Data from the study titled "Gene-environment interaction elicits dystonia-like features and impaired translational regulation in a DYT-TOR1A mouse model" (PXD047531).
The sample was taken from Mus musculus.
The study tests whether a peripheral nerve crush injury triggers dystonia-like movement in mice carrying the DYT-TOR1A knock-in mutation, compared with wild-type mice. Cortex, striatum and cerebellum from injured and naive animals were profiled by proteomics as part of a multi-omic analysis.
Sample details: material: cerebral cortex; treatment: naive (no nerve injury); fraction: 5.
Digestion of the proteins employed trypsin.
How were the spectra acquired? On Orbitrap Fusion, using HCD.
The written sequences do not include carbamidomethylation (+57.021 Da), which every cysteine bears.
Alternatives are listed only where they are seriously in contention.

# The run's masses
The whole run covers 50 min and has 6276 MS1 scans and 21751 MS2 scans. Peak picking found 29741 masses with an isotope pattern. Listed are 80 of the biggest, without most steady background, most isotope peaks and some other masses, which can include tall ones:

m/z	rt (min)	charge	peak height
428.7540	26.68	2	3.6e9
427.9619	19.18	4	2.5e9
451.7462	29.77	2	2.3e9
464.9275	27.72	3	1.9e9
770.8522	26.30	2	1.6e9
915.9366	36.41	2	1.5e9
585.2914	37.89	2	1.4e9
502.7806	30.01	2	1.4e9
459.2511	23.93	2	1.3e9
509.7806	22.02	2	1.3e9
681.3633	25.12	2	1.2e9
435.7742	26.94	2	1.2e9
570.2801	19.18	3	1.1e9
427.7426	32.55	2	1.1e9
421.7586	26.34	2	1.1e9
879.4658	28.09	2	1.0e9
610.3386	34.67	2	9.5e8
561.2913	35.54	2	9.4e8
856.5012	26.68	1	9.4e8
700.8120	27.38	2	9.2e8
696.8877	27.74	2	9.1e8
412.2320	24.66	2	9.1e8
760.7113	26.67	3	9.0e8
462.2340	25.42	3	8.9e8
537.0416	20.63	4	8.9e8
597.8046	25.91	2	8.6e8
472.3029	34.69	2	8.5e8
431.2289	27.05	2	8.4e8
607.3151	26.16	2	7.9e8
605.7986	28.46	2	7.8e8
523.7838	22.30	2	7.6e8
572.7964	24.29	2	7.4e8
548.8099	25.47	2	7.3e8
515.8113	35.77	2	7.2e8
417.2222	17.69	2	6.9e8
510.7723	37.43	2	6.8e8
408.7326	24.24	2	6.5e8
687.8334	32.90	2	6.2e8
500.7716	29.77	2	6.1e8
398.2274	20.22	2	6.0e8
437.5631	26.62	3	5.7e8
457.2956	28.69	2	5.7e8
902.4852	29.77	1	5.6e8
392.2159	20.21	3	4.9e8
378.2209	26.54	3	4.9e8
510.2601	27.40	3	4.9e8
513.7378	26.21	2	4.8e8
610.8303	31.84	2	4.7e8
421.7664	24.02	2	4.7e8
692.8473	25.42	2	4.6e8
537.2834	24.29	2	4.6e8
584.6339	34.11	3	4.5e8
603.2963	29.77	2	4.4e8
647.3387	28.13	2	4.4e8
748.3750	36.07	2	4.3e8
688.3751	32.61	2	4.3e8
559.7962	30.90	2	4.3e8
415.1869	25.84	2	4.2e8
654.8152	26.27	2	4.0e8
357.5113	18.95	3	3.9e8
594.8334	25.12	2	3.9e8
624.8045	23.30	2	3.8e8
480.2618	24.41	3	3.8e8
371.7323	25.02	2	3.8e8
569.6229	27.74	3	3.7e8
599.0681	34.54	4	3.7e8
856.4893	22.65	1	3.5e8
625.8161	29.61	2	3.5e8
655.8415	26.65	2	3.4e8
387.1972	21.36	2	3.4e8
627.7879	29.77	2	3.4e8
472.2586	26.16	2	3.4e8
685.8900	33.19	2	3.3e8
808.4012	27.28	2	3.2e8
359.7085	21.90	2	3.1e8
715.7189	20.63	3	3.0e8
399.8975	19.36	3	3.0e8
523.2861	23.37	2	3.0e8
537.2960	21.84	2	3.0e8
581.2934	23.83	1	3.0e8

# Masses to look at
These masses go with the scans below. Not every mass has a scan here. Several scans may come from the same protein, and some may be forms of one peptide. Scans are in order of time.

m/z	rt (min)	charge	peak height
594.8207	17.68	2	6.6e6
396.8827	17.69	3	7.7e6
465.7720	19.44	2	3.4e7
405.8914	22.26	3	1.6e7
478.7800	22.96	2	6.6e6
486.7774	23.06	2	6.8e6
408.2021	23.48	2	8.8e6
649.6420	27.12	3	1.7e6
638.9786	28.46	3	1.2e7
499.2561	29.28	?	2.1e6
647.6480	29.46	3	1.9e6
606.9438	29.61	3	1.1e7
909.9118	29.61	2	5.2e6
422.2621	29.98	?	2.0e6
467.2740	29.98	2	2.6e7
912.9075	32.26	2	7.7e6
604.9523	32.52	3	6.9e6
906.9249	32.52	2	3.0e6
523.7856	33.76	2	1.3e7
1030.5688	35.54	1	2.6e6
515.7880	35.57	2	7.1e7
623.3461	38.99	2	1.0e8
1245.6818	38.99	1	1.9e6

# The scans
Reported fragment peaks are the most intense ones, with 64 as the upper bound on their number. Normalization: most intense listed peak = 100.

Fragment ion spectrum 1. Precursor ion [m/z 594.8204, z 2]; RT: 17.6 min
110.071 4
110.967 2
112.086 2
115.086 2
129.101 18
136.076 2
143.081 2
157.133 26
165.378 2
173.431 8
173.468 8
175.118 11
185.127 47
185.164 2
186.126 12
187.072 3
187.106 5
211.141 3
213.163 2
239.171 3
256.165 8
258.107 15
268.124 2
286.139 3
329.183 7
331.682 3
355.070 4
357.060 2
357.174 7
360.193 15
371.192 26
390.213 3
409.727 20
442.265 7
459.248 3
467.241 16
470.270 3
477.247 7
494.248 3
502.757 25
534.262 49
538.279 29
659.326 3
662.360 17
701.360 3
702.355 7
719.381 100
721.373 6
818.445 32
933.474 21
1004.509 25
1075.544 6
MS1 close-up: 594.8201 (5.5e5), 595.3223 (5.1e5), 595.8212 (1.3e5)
Explained peaks: y1 175.118, y3 390.213, y4 477.247, y5 534.262, y6 662.360, y6(2+) 331.682, y7 719.381, y7(2+) 360.193, y8 818.445, y8(2+) 409.727, y9 933.474, y9(2+) 467.241, y10 1004.509, y10(2+) 502.757, y11 1075.544, y11(2+) 538.279, b2 185.127, b3 256.165, b4 371.192, y7-H2O 701.360, y7-NH3 702.355, y10-NH3(2+) 494.248, a2 157.133, AA-CO internal 115.086, AA internal 143.081, AD internal 187.072, AAD internal 258.107, ADV internal 286.139, AADV internal 357.174, imm. R-NH3 112.086
Shortlist:
1. LAADVGKGSSQR (confidence 0.99)

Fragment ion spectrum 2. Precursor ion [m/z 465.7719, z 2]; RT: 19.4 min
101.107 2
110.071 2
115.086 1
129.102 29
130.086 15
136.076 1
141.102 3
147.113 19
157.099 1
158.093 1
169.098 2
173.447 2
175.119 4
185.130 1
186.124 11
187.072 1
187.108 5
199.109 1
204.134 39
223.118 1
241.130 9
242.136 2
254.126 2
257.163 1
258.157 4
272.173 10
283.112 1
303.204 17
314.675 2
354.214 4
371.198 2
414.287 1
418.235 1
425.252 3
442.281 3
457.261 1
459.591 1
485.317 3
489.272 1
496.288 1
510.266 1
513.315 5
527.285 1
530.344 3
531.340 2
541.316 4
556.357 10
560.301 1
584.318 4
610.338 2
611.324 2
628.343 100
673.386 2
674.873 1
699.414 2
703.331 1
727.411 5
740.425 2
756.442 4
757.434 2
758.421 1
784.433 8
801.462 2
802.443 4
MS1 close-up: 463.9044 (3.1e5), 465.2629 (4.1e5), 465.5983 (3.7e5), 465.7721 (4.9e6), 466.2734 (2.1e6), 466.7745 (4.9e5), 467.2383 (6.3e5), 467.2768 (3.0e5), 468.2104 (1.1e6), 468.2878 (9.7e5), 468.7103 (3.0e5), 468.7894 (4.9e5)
Explained peaks: y1 147.113, y2 204.134, y3 303.204, y4 418.235, y5 489.272, y6 560.301, y7 673.386, b2 258.157, b4 442.281, b5 513.315, b5(2+) 257.163, b6 628.343, b6(2+) 314.675, b7 727.411, b8 784.433, y1-H2O 129.102, y1-NH3 130.086, y2-H2O 186.124, y2-NH3 187.108, b2-NH3 241.130, b3-NH3 354.214, b4-NH3 425.252, b5-NH3 496.288, b6-H2O 610.338, b6-NH3 611.324, a5 485.317, a7 699.414, a8 756.442, parent-NH3(2+) 457.261, VG internal 157.099, LA internal 185.130, AD internal 187.072, imm. K 101.107
Shortlist:
1. TRLAADVGK (confidence 0.99)

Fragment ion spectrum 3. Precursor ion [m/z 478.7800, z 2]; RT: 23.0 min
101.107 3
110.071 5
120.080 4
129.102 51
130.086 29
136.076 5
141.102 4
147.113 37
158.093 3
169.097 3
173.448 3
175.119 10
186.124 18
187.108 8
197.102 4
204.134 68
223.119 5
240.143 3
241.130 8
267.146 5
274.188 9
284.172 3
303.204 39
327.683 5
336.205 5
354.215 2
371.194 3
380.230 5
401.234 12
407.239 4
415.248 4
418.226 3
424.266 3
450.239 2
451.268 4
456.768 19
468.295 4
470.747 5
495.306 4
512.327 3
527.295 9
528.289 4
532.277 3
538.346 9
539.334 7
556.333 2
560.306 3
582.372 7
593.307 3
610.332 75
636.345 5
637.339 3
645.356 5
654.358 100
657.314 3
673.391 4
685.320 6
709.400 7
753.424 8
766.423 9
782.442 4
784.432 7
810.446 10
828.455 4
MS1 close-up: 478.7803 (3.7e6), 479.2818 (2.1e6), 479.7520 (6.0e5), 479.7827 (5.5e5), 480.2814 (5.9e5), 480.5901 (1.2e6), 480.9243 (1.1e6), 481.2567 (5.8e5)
Compared with scan 2, the neutral mass is about 26.02 Da heavier. Shared peaks include that scan's y1, y2, y3, y4, y6 and y7. Moved by the same mass, divided by the ion's charge: that scan's b2 to 284.172, b4 to 468.295, b5 to 539.334, b6 to 654.358, b6(2+) to 327.683.
Explained peaks: y1 147.113, y2 204.134, y3 303.204, y4 418.226, y6 560.306, y7 673.391, y8(2+) 415.248, b2 284.172, b4 468.295, b5 539.334, b6 654.358, b6(2+) 327.683, b7 753.424, b8 810.446, y1-H2O 129.102, y1-NH3 130.086, y2-H2O 186.124, y2-NH3 187.108, b2-NH3 267.146, b3-NH3 380.230, b4-NH3 451.268, b6-H2O 636.345, b6-NH3 637.339, LAAD internal 371.194, imm. K 101.107
Shortlist:
1. (+26.02)-TRLAADVGK (confidence 0.90)

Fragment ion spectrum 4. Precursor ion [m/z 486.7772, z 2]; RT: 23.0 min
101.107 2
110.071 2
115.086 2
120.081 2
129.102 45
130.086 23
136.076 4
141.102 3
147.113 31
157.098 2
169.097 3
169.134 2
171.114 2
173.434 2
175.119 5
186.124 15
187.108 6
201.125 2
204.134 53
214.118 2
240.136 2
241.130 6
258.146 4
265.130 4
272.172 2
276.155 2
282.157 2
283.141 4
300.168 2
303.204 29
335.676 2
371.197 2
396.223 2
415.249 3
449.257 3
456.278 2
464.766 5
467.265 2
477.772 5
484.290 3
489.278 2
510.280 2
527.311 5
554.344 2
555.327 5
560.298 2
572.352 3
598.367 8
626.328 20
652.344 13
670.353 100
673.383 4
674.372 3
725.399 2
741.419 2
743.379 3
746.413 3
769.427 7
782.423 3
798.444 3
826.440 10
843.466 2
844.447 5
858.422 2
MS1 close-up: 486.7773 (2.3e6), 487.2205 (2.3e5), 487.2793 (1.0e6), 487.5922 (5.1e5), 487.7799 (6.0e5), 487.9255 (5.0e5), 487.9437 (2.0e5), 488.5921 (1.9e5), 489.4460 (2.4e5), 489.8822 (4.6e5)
Relative to scan 2, this peptide measures about 42.01 Da heavier. Shared peaks include scan 2's y1, y2, y3, y6 and y7. Shifted by that mass, divided by the ion's charge: scan 2's b2 to 300.168, b4 to 484.290, b5 to 555.327, b6 to 670.353, b6(2+) to 335.676.
Explained peaks: y1 147.113, y2 204.134, y3 303.204, y6 560.298, y7 673.383, y8(2+) 415.249, b2 300.168, b4 484.290, b5 555.327, b6 670.353, b6(2+) 335.676, b7 769.427, b8 826.440, y1-H2O 129.102, y1-NH3 130.086, y2-H2O 186.124, y2-NH3 187.108, b2-H2O 282.157, b2-NH3 283.141, b3-NH3 396.223, b4-NH3 467.265, b6-H2O 652.344, a2 272.172, a8 798.444, parent-H2O(2+) 477.772, VG internal 157.098, imm. K 101.107
Shortlist:
1. (+42.01)-TRLAADVGK (confidence 0.90)

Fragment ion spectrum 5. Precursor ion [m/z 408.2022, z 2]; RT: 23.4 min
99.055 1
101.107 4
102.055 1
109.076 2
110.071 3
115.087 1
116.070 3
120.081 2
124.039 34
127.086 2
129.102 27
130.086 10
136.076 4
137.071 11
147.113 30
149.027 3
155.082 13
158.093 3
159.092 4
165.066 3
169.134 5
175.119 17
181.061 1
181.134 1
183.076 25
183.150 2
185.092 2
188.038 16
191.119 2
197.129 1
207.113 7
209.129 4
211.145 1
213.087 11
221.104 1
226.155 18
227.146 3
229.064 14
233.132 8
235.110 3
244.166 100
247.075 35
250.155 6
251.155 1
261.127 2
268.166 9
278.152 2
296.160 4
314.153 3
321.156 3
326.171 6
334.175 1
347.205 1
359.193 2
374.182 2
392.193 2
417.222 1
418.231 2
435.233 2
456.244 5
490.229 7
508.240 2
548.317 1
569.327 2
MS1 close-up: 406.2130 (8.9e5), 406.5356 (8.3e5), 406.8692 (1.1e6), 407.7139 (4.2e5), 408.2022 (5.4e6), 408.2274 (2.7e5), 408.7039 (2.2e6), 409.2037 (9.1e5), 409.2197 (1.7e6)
Explained peaks: y1 147.113, y2 244.166, y3 359.193, y4 456.244, y5 569.327, b2 247.075, y1-H2O 129.102, y1-NH3 130.086, y2-H2O 226.155, b2-CH4SO 183.076, b2-H2O 229.064, b3-CH4SO 296.160, b5-CH4SO 508.240, LPD internal 326.171, imm. K 101.107
Shortlist:
1. (+42.01)-GM(+15.99)LPDPK (confidence 0.90)

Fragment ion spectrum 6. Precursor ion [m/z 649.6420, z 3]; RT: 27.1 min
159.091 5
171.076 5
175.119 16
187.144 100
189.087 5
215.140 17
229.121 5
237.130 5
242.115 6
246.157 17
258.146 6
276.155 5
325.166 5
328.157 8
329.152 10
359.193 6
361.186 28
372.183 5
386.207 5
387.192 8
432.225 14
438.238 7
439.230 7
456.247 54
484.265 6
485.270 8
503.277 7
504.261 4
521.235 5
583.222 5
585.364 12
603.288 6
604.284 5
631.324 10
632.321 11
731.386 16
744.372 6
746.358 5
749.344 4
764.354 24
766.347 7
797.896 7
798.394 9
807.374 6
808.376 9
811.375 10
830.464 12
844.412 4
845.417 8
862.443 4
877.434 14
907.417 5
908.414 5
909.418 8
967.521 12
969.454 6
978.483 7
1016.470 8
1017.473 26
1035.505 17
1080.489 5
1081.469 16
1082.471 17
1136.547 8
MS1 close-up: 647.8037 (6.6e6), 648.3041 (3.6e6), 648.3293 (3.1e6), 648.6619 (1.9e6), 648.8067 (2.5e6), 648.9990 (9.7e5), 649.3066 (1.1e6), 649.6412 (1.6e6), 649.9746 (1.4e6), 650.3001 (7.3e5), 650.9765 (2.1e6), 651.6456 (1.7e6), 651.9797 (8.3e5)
Explained peaks: y4(2+) 325.166, y5 764.354, y6 877.434, y7 978.483, y8 1035.505, y9 1136.547, b4 372.183, b5 485.270, b7 811.375, b9 969.454, imm. W 159.091
Shortlist:
1. KGADIM(+31.99)YTGTLDCWRK (confidence 0.90)

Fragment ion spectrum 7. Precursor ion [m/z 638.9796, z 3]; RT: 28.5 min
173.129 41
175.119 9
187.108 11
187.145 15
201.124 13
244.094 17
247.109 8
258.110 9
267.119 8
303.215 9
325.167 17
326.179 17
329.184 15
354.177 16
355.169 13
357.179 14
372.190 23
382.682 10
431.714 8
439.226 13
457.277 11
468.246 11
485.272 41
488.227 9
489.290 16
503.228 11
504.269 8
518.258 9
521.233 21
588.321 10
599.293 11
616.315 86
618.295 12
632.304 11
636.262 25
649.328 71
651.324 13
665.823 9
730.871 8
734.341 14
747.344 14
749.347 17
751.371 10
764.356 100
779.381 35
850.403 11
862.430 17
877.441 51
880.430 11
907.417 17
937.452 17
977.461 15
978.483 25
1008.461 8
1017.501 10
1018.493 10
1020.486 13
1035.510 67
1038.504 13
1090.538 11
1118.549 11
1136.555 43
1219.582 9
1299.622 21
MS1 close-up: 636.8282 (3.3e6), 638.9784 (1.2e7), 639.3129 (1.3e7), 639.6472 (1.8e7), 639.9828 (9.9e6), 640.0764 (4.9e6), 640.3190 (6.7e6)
Compared with scan 6, this peptide measures about 31.99 Da lighter. Recurring here: that scan's b4, b5, y4(2+), y5, y6, y7, y8 and y9. Moved by the same mass: that scan's b7 to 779.381, b9 to 937.452.
Explained peaks: y2 303.215, y4 649.328, y4(2+) 325.167, y5 764.356, y5(2+) 382.682, y6 877.441, y6(2+) 439.226, y7 978.483, y8 1035.510, y8(2+) 518.258, y9 1136.555, y10 1299.622, b4 372.190, b5 485.272, b6 616.315, b7 779.381, b8 880.430, b9 937.452, b10 1038.504, y4-NH3 632.304, y8-H2O 1017.501, y8-NH3 1018.493, y9-H2O 1118.549, b4-H2O 354.177, b5-NH3 468.246, b6-NH3 599.293, b8-H2O(2+) 431.714, b10-H2O 1020.486, a5 457.277, a6 588.321, GAD internal 244.094, GADI internal 357.179
Shortlist:
1. KGADIMYTGTLDCWRK (confidence 0.99)

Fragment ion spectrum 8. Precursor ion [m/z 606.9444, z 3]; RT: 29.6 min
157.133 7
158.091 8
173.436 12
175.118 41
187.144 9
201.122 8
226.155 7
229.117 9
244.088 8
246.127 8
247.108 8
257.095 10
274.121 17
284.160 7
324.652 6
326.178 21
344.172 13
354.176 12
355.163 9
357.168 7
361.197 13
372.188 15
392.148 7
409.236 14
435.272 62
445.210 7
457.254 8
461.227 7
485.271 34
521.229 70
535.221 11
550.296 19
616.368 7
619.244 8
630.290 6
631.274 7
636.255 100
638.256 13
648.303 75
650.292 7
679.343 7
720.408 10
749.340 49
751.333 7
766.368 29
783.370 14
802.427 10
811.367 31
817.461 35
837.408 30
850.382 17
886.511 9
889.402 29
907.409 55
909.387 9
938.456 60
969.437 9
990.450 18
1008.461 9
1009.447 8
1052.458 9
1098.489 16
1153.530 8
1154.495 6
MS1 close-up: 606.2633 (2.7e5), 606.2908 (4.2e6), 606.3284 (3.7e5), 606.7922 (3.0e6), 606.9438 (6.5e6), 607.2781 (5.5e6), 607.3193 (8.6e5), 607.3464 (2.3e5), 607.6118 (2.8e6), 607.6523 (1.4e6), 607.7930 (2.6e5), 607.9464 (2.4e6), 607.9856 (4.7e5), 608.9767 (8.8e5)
Against scan 6, the neutral mass is about 128.09 Da lighter. Recurring here: scan 6's b4, b5, b7 and b9. Moved by the same mass: scan 6's y5 to 636.255 (y4 here), y6 to 749.340 (y5 here), y7 to 850.382 (y6 here), y8 to 907.409 (y7 here), y9 to 1008.461 (y8 here).
Explained peaks: y1 175.118, y2 361.197, y3 521.229, y4 636.255, y5 749.340, y6 850.382, y7 907.409, y8 1008.461, b4 372.188, b5 485.271, b6 648.303, b6(2+) 324.652, b7 811.367, b9 969.437, y1-NH3 158.091, y2-NH3 344.172, y7-H2O 889.402, y8-H2O 990.450, y9-NH3 1154.495, b4-H2O 354.176, b4-NH3 355.163, b6-H2O 630.290, b6-NH3 631.274, a7 783.370, DI-CO internal 201.122, DI internal 229.117, DIM(+31.99) internal 392.148
Shortlist:
1. KGADIM(+31.99)YTGTLDCWR (confidence 0.90)

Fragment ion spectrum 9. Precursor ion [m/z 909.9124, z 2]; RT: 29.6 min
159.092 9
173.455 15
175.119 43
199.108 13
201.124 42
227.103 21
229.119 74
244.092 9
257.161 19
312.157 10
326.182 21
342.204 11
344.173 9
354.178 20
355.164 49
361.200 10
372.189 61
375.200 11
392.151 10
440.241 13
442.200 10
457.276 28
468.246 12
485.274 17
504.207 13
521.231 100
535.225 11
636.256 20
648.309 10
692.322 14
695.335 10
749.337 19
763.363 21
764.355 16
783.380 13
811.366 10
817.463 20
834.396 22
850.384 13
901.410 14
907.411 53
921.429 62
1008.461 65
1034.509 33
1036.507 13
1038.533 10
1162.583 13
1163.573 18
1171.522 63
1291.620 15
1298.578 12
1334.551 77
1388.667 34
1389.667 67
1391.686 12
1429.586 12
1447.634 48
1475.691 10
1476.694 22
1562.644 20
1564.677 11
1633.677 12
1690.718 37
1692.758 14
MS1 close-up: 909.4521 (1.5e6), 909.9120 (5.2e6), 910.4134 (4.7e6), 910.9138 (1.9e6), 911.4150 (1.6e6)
Same neutral mass as scan 8, at another charge and at about the same time. Shared peaks include that scan's y1, y2, y3, y4, y5, y6, y7 and y8.
Explained peaks: y1 175.119, y2 361.200, y3 521.231, y4 636.256, y5 749.337, y6 850.384, y7 907.411, y8 1008.461, y9 1171.522, y10 1334.551, y11 1447.634, y12 1562.644, y13 1633.677, y14 1690.718, b3 257.161, b4 372.189, b5 485.274, b6 648.309, b7 811.366, b12 1298.578, y2-NH3 344.173, y3-NH3 504.207, b4-H2O 354.178, b4-NH3 355.164, b5-NH3 468.246, a5 457.276, parent-NH3(2+) 901.410, DI-CO internal 201.124, DI internal 229.119, GAD internal 244.092, DIM(+31.99) internal 392.151, imm. W 159.092
Shortlist:
1. KGADIM(+31.99)YTGTLDCWR (confidence 0.90)

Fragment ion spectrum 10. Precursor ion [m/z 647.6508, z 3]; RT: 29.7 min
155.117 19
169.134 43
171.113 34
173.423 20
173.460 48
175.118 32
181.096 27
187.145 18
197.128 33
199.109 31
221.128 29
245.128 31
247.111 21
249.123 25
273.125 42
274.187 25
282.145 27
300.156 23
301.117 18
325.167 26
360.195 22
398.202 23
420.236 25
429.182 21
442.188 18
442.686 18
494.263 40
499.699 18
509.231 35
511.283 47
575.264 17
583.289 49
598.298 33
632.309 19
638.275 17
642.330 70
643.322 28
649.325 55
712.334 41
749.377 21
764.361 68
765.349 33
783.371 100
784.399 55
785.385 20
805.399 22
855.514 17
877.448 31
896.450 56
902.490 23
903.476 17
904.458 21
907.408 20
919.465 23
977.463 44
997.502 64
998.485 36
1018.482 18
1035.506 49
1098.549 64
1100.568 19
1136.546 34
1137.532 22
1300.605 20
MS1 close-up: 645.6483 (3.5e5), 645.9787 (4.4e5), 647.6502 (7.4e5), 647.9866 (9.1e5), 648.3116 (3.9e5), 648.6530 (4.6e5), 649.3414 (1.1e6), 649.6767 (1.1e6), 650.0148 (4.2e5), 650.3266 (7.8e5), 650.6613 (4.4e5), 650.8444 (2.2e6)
Compared with scan 7, the neutral mass is about 26.01 Da heavier. Shared peaks include that scan's y4, y4(2+), y5, y6, y8 and y9. Shifted by that mass: scan 7's b4 to 398.202, b5 to 511.283, b6 to 642.330, b7 to 805.399.
Explained peaks: y4 649.325, y4(2+) 325.167, y5 764.361, y6 877.448, y8 1035.506, y9 1136.546, b1 155.117, b4 398.202, b5 511.283, b6 642.330, b7 805.399, y4-NH3 632.309, y8-NH3 1018.482, b5-NH3 494.263, ADI internal 300.156
Shortlist:
1. (+26.02)-KGADIMYTGTLDCWRK (confidence 0.85)

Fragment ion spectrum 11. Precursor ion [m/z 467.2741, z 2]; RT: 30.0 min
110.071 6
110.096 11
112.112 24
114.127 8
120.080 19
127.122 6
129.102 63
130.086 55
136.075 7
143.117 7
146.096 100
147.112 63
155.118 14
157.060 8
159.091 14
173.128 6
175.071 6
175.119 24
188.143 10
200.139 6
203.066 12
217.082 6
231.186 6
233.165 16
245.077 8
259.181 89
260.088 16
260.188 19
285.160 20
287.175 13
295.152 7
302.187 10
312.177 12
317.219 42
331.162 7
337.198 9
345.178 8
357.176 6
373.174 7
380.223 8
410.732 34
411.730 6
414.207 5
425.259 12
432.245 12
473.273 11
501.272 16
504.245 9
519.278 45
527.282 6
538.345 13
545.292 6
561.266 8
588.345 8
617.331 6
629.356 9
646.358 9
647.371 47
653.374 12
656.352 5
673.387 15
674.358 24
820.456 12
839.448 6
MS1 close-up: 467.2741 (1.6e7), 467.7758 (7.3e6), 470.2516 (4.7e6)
Explained peaks: no ion series assigned
Shortlist: none found

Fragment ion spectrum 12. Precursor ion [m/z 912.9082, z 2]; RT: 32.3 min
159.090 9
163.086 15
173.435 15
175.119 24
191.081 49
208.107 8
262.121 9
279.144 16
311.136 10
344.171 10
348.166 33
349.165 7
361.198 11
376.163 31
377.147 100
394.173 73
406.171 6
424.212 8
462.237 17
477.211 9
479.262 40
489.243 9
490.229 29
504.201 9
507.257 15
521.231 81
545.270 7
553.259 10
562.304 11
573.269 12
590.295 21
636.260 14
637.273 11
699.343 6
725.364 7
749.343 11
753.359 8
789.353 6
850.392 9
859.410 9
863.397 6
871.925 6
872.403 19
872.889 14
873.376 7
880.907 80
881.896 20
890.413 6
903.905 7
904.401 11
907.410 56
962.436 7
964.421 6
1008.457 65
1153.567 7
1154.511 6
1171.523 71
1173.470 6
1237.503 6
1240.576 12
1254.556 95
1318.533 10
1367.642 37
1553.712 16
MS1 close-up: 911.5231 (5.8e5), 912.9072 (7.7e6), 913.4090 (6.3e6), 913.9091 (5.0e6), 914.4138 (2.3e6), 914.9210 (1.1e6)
Explained peaks: no ion series assigned
Shortlist: none found

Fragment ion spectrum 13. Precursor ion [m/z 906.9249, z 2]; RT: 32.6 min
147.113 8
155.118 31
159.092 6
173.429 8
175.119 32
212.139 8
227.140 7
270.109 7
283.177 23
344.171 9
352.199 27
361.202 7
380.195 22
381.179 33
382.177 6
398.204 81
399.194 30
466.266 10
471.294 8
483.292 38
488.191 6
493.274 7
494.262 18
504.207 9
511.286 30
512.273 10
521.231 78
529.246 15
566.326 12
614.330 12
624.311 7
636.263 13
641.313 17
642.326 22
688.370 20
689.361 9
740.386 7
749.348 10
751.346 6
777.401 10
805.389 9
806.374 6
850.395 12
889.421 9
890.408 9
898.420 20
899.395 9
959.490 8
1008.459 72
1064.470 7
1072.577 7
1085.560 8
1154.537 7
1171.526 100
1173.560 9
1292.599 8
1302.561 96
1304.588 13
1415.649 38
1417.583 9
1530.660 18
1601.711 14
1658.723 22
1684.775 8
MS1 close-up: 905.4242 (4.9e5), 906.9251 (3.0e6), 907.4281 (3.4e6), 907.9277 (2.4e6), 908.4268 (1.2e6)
Against scan 10, this peptide measures about 128.10 Da lighter. Shared peaks include that scan's b1, b4, b5, b6 and b7. Moved by the same mass: that scan's y4 to 521.231 (y3 here), y5 to 636.263 (y4 here), y6 to 749.348 (y5 here), y9 to 1008.459 (y8 here).
Explained peaks: y1 175.119, y2 361.202, y3 521.231, y4 636.263, y5 749.348, y6 850.395, y8 1008.459, y9 1171.526, y10 1302.561, y11 1415.649, y12 1530.660, y13 1601.711, y14 1658.723, b1 155.118, b2 212.139, b3 283.177, b4 398.204, b5 511.286, b6 642.326, b7 805.389, b12 1292.599, y2-NH3 344.171, y3-NH3 504.207, b4-H2O 380.195, b4-NH3 381.179, b5-H2O 493.274, b5-NH3 494.262, b6-H2O 624.311, b8-NH3 889.421, a5 483.292, a6 614.330, a7 777.401, parent-NH3(2+) 898.420, imm. W 159.092
Shortlist:
1. (+26.02)-KGADIMYTGTLDCWR (confidence 0.90)

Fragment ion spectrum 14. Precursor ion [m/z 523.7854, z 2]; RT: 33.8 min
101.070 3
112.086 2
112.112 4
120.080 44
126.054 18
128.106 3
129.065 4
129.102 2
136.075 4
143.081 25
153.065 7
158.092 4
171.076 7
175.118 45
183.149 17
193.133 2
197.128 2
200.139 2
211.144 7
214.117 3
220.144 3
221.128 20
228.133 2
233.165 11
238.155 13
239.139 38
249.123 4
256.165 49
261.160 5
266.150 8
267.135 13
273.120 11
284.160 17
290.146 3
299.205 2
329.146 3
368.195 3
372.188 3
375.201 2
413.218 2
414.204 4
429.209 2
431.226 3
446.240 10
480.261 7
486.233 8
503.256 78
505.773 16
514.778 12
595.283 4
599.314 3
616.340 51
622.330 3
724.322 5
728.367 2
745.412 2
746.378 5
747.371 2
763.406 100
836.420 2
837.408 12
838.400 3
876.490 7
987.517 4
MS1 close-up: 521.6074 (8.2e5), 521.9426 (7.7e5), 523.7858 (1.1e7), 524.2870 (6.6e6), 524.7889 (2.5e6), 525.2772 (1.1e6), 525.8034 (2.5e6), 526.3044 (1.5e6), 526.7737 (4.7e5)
Explained peaks: y1 175.118, y2 290.146, y5 503.256, y6 616.340, y7 763.406, y8 876.490, b1 171.076, b2 284.160, b3 431.226, y1-NH3 158.092, y2-NH3 273.120, y3-NH3 372.188, y4-NH3 429.209, y5-NH3 486.233, y6-NH3 599.314, y7-NH3 746.378, b2-H2O 266.150, b2-NH3 267.135, b3-H2O 413.218, b3-NH3 414.204, a1 143.081, a2 256.165, parent-H2O(2+) 514.778, GGV internal 214.117, LGG internal 228.133, IF-CO internal 233.165, IF internal 261.160, GGVD internal 329.146, FLGG internal 375.201, imm. Q 101.070, imm. R-NH3 112.086, imm. F 120.080
Shortlist:
1. (+42.01)-QIFLGGVDR (confidence 0.85)

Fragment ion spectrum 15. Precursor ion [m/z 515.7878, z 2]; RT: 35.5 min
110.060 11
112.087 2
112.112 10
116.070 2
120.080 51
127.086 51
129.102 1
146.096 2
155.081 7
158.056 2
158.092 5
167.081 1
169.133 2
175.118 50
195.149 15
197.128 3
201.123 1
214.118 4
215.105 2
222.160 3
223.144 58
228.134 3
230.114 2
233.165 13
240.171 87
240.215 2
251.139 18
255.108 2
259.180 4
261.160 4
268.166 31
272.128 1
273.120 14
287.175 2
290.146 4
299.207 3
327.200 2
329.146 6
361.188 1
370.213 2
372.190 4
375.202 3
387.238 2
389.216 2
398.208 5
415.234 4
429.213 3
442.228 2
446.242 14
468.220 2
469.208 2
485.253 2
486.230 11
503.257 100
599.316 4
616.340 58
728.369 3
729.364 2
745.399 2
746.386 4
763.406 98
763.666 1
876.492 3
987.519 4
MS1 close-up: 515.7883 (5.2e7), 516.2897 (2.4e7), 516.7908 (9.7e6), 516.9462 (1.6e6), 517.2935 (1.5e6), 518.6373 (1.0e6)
Relative to scan 14, the neutral mass is about 16.00 Da lighter. Shared peaks include scan 14's y1, y2, y5, y6, y7 and y8. Moved by the same mass: that scan's b1 to 155.081, b2 to 268.166, b3 to 415.234.
Explained peaks: y1 175.118, y2 290.146, y3 389.216, y5 503.257, y6 616.340, y7 763.406, y8 876.492, b1 155.081, b2 268.166, b3 415.234, y1-NH3 158.092, y2-NH3 273.120, y3-NH3 372.190, y4-NH3 429.213, y5-NH3 486.230, y6-NH3 599.316, y7-H2O 745.399, y7-NH3 746.386, b2-NH3 251.139, b3-NH3 398.208, a1 127.086, a2 240.171, a3 387.238, GGV internal 214.118, VD internal 215.105, LGG internal 228.134, IF-CO internal 233.165, IF internal 261.160, LGGV internal 327.200, GGVD internal 329.146, FLGG internal 375.202, imm. R-NH3 112.087, imm. F 120.080
Shortlist:
1. (+26.02)-QIFLGGVDR (confidence 0.90)

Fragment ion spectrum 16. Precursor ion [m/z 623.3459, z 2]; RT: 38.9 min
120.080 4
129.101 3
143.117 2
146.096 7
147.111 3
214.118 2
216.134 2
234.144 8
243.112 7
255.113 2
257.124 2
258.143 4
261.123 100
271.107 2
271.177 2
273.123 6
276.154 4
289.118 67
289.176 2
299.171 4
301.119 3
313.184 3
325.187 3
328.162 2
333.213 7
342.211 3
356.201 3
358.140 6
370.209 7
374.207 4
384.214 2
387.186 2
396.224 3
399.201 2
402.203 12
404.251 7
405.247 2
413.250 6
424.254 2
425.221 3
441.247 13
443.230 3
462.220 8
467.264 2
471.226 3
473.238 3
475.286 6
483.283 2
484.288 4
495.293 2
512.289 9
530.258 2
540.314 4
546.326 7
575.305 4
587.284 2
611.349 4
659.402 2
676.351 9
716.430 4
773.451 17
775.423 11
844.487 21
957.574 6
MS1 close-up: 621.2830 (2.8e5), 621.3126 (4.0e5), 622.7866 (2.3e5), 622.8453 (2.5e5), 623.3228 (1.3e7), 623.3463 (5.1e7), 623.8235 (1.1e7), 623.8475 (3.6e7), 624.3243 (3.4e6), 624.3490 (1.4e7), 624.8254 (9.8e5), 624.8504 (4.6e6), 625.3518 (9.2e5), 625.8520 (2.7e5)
Explained peaks: y1 147.111, y2 234.144, y3 333.213, y4 404.251, y5 475.286, y6 546.326, y7 659.402, y8 716.430, y9 773.451, y10 844.487, y11 957.574, b2 289.118, b3 402.203, b4 473.238, b5 530.258, b6 587.284, y1-H2O 129.101, y2-H2O 216.134, b2-H2O 271.107, a2 261.123, a3 374.207, AAA internal 214.118, AVS internal 258.143, LAGG internal 299.171, GIAA internal 313.184, imm. F 120.080
Shortlist:
1. (+26.02)-DFLAGGIAAAVSK (confidence 0.85)

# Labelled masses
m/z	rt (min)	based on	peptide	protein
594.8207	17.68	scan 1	LAADVGKGSSQR	Slc25a4
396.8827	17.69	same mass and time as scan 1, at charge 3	LAADVGKGSSQR	Slc25a4
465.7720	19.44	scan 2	TRLAADVGK	Slc25a4 (or a close relative)
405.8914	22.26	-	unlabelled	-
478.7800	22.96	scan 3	(+26.02)-TRLAADVGK	Slc25a4 (or a close relative)
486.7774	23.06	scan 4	(+42.01)-TRLAADVGK	Slc25a4 (or a close relative)
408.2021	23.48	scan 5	(+42.01)-GM(+15.99)LPDPK	Slc25a4 (or a close relative)
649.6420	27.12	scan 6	KGADIM(+31.99)YTGTLDCWRK	Slc25a4
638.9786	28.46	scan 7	KGADIMYTGTLDCWRK	Slc25a4
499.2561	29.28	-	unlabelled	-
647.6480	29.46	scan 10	(+26.02)-KGADIMYTGTLDCWRK	Slc25a4
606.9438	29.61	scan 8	KGADIM(+31.99)YTGTLDCWR	Slc25a4
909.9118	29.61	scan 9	KGADIM(+31.99)YTGTLDCWR	Slc25a4
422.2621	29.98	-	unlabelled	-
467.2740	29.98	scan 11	unlabelled	-
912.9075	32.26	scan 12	unlabelled	-
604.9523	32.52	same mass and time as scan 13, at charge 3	(+26.02)-KGADIMYTGTLDCWR	Slc25a4
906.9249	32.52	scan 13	(+26.02)-KGADIMYTGTLDCWR	Slc25a4
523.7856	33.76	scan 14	(+42.01)-QIFLGGVDR	Slc25a4
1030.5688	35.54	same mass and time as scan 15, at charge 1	(+26.02)-QIFLGGVDR	Slc25a4
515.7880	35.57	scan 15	(+26.02)-QIFLGGVDR	Slc25a4
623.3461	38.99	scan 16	(+26.02)-DFLAGGIAAAVSK	Slc25a4
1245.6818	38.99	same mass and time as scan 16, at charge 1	(+26.02)-DFLAGGIAAAVSK	Slc25a4

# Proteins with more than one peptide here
- Scans 1, 2, 3, 4, 5, 6, 7, 8, 9, 10, 13, 14, 15 and 16: 7 peptides of ADP/ATP translocase 1 (Slc25a4, P48962). These scans cover residues 11-23, 97-105, 139-152, 200-206 and 245-260 of its 298 residues. 2 of the peptides could also come from a close relative.